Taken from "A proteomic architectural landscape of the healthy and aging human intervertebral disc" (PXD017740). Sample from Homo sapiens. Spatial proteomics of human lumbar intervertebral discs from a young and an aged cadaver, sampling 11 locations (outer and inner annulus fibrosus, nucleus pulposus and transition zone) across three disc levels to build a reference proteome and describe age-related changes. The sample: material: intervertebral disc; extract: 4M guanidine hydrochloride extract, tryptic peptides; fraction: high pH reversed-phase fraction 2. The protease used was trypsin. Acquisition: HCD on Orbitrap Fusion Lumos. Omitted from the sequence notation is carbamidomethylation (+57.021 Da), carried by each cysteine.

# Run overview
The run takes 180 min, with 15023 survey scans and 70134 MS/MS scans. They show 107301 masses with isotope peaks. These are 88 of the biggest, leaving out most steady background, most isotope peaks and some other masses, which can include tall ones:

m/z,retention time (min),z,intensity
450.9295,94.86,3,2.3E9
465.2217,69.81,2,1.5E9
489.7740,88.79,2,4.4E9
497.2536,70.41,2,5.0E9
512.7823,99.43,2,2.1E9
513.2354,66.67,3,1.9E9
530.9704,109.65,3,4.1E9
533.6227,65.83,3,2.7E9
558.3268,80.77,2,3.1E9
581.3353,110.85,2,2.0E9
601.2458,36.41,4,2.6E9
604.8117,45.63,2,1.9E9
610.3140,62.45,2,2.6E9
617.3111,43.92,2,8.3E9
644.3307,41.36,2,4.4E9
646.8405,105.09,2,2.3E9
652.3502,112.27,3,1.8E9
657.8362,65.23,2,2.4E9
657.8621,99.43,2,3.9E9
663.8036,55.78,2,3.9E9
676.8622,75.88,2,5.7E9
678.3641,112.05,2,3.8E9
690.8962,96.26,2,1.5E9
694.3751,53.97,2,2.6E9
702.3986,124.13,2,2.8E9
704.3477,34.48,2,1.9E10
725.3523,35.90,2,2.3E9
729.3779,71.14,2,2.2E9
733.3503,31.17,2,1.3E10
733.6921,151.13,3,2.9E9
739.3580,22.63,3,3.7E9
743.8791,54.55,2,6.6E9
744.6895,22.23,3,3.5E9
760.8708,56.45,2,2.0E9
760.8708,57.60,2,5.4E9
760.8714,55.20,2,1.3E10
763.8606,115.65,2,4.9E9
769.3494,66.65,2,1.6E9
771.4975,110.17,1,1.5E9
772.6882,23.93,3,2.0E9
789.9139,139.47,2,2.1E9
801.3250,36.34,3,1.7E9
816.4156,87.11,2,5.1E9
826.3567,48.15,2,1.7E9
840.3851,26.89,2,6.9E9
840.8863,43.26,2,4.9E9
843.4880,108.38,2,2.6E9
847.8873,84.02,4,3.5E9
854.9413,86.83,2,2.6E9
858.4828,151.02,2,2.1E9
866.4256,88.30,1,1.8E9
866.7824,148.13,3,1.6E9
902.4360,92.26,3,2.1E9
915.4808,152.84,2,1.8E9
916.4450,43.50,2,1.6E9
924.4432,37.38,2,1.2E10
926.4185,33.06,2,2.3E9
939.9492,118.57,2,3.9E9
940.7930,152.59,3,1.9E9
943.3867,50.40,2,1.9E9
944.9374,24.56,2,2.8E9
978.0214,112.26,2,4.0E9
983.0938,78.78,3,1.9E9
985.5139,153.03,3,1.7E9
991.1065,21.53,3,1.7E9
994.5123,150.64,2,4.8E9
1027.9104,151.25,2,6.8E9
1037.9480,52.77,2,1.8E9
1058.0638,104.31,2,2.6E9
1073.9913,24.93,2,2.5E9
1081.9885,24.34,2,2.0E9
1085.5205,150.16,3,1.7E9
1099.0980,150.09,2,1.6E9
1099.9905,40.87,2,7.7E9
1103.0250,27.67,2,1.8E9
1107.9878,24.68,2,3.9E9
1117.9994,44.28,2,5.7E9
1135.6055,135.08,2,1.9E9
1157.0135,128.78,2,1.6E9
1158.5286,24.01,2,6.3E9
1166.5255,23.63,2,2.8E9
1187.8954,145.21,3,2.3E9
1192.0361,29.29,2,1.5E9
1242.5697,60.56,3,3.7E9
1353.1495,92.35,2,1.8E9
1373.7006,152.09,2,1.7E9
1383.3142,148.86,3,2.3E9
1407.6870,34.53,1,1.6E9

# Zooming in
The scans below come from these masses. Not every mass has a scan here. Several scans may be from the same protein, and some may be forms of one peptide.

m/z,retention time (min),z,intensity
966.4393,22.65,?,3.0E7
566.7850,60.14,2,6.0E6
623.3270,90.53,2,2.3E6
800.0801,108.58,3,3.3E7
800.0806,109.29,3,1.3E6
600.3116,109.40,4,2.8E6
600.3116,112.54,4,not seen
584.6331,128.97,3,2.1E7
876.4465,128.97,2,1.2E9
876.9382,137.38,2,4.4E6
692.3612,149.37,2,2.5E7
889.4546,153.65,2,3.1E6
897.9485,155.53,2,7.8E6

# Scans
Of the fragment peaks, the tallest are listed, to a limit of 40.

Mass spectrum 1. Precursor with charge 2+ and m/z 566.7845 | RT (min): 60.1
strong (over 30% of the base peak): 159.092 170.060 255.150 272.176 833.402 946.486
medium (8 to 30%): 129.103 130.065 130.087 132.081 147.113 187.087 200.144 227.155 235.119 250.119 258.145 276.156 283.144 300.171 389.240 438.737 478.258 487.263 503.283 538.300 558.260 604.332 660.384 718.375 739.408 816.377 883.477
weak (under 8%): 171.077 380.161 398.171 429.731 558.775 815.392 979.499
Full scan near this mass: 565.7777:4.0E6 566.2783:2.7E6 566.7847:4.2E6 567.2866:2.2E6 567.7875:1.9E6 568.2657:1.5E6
Matched peaks: 129.103 y1-H2O; 130.087 y1-NH3; 147.113 y1; 159.092 imm(W); 258.145 y2-H2O; 272.176 a2; 276.156 y2; 300.171 b2; 389.240 y3; 503.283 y4; 604.332 y5; 718.375 y6; 815.392 y7-H2O; 816.377 y7-NH3; 833.402 y7; 946.486 y8
Candidates, best first:
- WLDNTNLEK, 99%
Protein: Chondroadherin (CHAD, O15335)

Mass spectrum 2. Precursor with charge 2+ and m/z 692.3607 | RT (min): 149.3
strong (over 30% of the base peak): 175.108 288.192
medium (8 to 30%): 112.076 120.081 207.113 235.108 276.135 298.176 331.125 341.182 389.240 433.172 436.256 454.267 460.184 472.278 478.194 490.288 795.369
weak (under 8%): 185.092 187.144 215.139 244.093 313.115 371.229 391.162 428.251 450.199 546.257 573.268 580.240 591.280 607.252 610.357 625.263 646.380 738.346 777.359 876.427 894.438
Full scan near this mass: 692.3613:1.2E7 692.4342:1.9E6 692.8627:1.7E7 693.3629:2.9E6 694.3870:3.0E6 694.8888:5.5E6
Matched peaks: -
Candidates, best first: no reliable match

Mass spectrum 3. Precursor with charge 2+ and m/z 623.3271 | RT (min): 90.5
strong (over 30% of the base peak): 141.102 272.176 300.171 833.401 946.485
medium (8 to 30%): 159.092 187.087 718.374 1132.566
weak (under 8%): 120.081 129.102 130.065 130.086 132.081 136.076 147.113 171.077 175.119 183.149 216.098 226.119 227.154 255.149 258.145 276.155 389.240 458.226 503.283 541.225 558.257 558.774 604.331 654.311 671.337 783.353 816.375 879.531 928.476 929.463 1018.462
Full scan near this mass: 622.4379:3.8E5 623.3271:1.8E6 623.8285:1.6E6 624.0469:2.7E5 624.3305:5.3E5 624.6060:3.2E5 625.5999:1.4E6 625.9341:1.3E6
Against scan 1, this peptide measures about 113.09 Da heavier. The peaks in common include scan 1's y1, y2, y3, y4, y5, y6, y7 and y8.
Matched peaks: 129.102 y1-H2O; 130.086 y1-NH3; 147.113 y1; 159.092 imm(W); 216.098 int. NT; 258.145 y2-H2O; 272.176 a2; 276.155 y2; 300.171 b2; 389.240 y3; 458.226 int. TNLE; 503.283 y4; 604.331 y5; 718.374 y6; 816.375 y7-NH3; 833.401 y7; 928.476 y8-H2O; 929.463 y8-NH3; 946.485 y8; 1132.566 y9
Candidates, best first:
- LWLDNTNLEK, 99%
Protein: Chondroadherin (CHAD, O15335)

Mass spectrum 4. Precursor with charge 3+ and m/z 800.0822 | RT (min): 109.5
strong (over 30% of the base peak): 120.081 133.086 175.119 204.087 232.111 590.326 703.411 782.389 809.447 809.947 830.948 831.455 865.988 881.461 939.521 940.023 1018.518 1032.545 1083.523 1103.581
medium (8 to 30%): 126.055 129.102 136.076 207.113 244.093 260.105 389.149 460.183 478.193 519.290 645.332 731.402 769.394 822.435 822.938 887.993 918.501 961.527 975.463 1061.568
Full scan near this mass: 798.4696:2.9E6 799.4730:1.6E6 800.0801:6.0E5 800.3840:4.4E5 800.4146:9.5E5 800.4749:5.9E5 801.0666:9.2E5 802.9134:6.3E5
Matched peaks: -
Candidates, best first: no peptide assigned

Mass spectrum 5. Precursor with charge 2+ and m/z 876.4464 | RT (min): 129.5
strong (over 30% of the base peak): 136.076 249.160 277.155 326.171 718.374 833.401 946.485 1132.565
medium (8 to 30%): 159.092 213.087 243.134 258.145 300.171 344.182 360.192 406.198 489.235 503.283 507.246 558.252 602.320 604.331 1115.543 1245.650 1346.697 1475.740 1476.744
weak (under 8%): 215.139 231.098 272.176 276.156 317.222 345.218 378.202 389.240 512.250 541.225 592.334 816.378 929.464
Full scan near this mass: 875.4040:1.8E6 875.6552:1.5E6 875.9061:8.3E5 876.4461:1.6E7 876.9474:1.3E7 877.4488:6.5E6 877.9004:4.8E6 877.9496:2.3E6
Compared with scan 3, the neutral mass is about 506.24 Da heavier. The peaks in common include scan 3's y2, y3, y4, y5, y6, y7, y8 and y9.
Matched peaks: 136.076 imm(Y); 159.092 imm(W); 213.087 int. ET-H2O; 215.139 int. TL; 231.098 int. ET; 243.134 int. LE; 249.160 a2; 258.145 y2-H2O; 272.176 int. LW-CO; 276.156 y2; 277.155 b2; 300.171 int. LW; 326.171 int. LET-H2O; 344.182 int. LET; 378.202 a3; 389.240 y3; 406.198 b3; 489.235 b4-H2O; 503.283 y4; 507.246 b4; 602.320 b5-H2O; 604.331 y5; 718.374 y6; 816.378 y7-NH3; 833.401 y7; 929.464 y8-NH3; 946.485 y8; 1115.543 y9-NH3; 1132.565 y9; 1245.650 y10; 1346.697 y11; 1475.740 y12; 1476.744 b12
Candidates, best first:
- YLETLWLDNTNLEK, 99%
Protein: Chondroadherin (CHAD, O15335)

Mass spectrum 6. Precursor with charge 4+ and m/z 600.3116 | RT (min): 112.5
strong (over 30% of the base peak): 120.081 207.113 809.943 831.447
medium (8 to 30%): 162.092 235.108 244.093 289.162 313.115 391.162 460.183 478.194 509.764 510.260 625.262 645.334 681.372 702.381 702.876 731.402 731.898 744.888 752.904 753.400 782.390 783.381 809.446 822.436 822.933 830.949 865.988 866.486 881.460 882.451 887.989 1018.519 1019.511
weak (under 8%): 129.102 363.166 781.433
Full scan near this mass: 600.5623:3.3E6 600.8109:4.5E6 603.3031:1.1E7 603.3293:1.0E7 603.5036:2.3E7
Matched peaks: 120.081 imm(F); 207.113 a2; 235.108 b2; 244.093 int. EN; 289.162 y2; 391.162 int. DGAF; 460.183 b5-H2O; 478.194 b5; 509.764 y8^2; 625.262 b6; 645.334 y5; 702.381 y11^2; 752.904 y12^2; 753.400 y12^2+i; 782.390 y6; 822.436 y14-NH3^2; 822.933 y14-NH3^2+i; 830.949 y14^2; 831.447 y14^2+i; 881.460 y7; 1018.519 y8
Candidates, best first:
- FSDGAFLGVTTLK(+43.01)HVHLENNR, 85%
Protein: Chondroadherin (CHAD, O15335)

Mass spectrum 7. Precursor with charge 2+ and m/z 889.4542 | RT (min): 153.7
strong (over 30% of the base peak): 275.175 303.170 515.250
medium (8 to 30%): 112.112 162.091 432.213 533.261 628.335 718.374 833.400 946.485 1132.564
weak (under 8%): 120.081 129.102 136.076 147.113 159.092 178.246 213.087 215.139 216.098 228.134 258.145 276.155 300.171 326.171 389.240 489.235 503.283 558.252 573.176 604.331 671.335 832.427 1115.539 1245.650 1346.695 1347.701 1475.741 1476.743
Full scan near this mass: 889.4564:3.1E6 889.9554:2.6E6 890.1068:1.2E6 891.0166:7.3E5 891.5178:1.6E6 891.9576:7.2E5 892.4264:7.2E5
Compared with scan 5, the neutral mass is about 26.02 Da heavier. Recurring here: scan 5's y5, y6, y7, y8, y9, y10, y11 and y12. Shifted by that mass: that scan's b2 to 303.170, b3 to 432.213, b4 to 533.261.
Matched peaks: 129.102 y1-H2O; 136.076 imm(Y); 147.113 y1; 159.092 imm(W); 162.091 a1; 215.139 int. TL; 216.098 int. NT; 228.134 int. NL; 258.145 y2-H2O; 275.175 a2; 276.155 y2; 300.171 int. LW; 303.170 b2; 389.240 y3; 432.213 b3; 503.283 y4; 515.250 b4-H2O; 533.261 b4; 604.331 y5; 628.335 b5-H2O; 718.374 y6; 832.427 b6; 833.400 y7; 946.485 y8; 1115.539 y9-NH3; 1132.564 y9; 1245.650 y10; 1346.695 y11; 1347.701 y11+i; 1475.741 y12; 1476.743 y12+i
Candidates, best first:
- (+26.02)-YLETLWLDNTNLEK, 90%
Protein: Chondroadherin (CHAD, O15335)

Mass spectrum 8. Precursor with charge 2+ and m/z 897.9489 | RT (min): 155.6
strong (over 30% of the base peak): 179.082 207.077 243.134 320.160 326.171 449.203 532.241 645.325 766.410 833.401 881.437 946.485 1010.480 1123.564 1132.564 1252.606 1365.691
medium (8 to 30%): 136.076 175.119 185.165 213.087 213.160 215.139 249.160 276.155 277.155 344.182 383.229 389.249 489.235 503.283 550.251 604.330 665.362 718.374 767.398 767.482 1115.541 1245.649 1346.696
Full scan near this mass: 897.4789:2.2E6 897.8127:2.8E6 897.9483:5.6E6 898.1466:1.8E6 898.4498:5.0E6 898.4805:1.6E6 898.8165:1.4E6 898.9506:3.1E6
Relative to scan 5, this peptide measures about 43.00 Da heavier. Recurring here: scan 5's y4, y5, y6, y7, y8, y9, y10 and y11. Shifted by that mass: scan 5's b2 to 320.160, b3 to 449.203, b4 to 550.251.
Matched peaks: 136.076 imm(Y); 179.082 a1; 207.077 b1; 215.139 int. TL; 243.134 int. LE; 276.155 y2; 320.160 b2; 326.171 int. LET-H2O; 344.182 int. LET; 449.203 b3; 503.283 y4; 532.241 b4-H2O; 550.251 b4; 604.330 y5; 645.325 b5-H2O; 718.374 y6; 833.401 y7; 946.485 y8; 1115.541 y9-NH3; 1132.564 y9; 1245.649 y10; 1346.696 y11
Candidates, best first:
- (+43.01)-YLETLWLDNTNLEK, 90%
Protein: Chondroadherin (CHAD, O15335)

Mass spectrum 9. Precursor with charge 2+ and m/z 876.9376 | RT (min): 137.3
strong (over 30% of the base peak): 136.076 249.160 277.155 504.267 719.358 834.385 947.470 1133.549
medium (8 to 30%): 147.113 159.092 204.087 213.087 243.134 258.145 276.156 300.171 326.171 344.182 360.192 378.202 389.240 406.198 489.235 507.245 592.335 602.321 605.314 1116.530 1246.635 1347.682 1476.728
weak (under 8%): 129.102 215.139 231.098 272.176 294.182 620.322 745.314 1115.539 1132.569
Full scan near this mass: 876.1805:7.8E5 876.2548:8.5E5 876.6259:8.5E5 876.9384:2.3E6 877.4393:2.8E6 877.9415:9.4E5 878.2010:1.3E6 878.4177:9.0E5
Compared with scan 5, this peptide measures about 0.98 Da heavier. Shared peaks include that scan's b2, b3, b4, y2 and y3. Shifted by that mass: that scan's y4 to 504.267, y5 to 605.314, y6 to 719.358, y7 to 834.385, y8 to 947.470.
Matched peaks: 129.102 y1-H2O; 136.076 imm(Y); 147.113 y1; 159.092 imm(W); 213.087 int. ET-H2O; 215.139 int. TL; 231.098 int. ET; 243.134 int. LE; 249.160 a2; 258.145 y2-H2O; 272.176 int. LW-CO; 276.156 y2; 277.155 b2; 300.171 int. LW; 326.171 int. LET-H2O; 344.182 int. LET; 378.202 a3; 389.240 y3; 406.198 b3; 489.235 b4-H2O; 504.267 y4; 507.245 b4; 602.321 b5-H2O; 605.314 y5; 719.358 y6; 834.385 y7; 947.470 y8; 1115.539 y9-H2O; 1116.530 y9-NH3; 1133.549 y9; 1246.635 y10; 1347.682 y11; 1476.728 y12
Candidates, best first:
- YLETLWLDNTN(+0.98)LEK, 98%
Protein: Chondroadherin (CHAD, O15335)

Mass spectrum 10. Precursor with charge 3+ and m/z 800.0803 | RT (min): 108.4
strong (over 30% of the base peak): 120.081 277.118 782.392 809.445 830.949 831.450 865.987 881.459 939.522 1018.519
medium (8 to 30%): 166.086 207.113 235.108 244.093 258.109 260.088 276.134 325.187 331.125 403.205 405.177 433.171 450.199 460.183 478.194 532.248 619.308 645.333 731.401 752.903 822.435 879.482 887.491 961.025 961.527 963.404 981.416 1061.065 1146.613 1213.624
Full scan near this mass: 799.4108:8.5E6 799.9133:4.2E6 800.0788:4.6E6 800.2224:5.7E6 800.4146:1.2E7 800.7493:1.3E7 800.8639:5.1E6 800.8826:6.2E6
Matched peaks: 120.081 imm(F); 207.113 a2; 235.108 b2; 244.093 int. EN; 260.088 int. SDG; 276.134 int. GAF; 331.125 int. SDGA; 403.205 y3; 450.199 a5; 460.183 b5-H2O; 478.194 b5; 532.248 y4; 645.333 y5; 752.903 y12^2; 782.392 y6; 822.435 y14-NH3^2; 830.949 y14^2; 831.450 y14^2+i; 881.459 y7; 887.491 y15^2; 961.025 y16^2; 961.527 y16^2+i; 1018.519 y8
Candidates, best first:
- FSDGAFLGVTTLK(+43.01)HVHLENNR, 20%
- (+43.01)-FSDGAFLGVTTLKHVHLENNR, 10%
Protein: Chondroadherin (CHAD, O15335), if the peptide is right

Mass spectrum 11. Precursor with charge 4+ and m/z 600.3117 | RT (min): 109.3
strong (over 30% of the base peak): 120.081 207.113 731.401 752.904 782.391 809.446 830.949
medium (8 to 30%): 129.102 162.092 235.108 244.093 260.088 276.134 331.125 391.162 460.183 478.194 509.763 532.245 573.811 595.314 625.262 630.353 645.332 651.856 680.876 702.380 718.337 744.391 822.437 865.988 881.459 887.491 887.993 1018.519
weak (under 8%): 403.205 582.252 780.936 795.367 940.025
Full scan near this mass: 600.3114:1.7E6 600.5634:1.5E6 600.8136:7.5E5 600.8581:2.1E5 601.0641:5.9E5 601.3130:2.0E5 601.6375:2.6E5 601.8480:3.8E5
The same precursor as scan 6, but 3 min earlier. The peaks in common include scan 6's y5, y6, y7, y8, y8^2, y11^2, y12^2 and y14^2.
Matched peaks: 120.081 imm(F); 207.113 a2; 235.108 b2; 244.093 int. EN; 260.088 int. SDG; 276.134 int. GAF; 331.125 int. SDGA; 391.162 int. DGAF; 403.205 y3; 460.183 b5-H2O; 478.194 b5; 509.763 y8^2; 532.245 y4; 595.314 y9^2; 625.262 b6; 645.332 y5; 651.856 y10^2; 702.380 y11^2; 744.391 y12-NH3^2; 752.904 y12^2; 782.391 y6; 795.367 b8; 822.437 y14-NH3^2; 830.949 y14^2; 881.459 y7; 887.491 y15^2; 887.993 y15^2+i; 1018.519 y8
Candidates, best first:
- FSDGAFLGVTTLK(+43.01)HVHLENNR, 85%
Protein: Chondroadherin (CHAD, O15335)

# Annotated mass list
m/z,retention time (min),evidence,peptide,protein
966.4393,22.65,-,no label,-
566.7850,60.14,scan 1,WLDNTNLEK,CHAD
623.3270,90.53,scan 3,LWLDNTNLEK,CHAD
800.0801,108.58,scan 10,FSDGAFLGVTTLK(+43.01)HVHLENNR (only a guess),"CHAD, if the peptide is right"
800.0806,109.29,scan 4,no label,-
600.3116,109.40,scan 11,FSDGAFLGVTTLK(+43.01)HVHLENNR,CHAD
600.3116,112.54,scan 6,FSDGAFLGVTTLK(+43.01)HVHLENNR,CHAD
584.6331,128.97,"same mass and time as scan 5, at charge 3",YLETLWLDNTNLEK,CHAD
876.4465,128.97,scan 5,YLETLWLDNTNLEK,CHAD
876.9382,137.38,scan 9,YLETLWLDNTN(+0.98)LEK,CHAD
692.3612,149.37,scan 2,no label,-
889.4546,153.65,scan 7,(+26.02)-YLETLWLDNTNLEK,CHAD
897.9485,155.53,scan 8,(+43.01)-YLETLWLDNTNLEK,CHAD

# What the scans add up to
- Scans 1, 3, 5, 6, 7, 8, 9 and 11: 4 peptides of Chondroadherin (CHAD, O15335). These scans cover residues 245-279 of its 359 residues. Scan 10 may belong here too.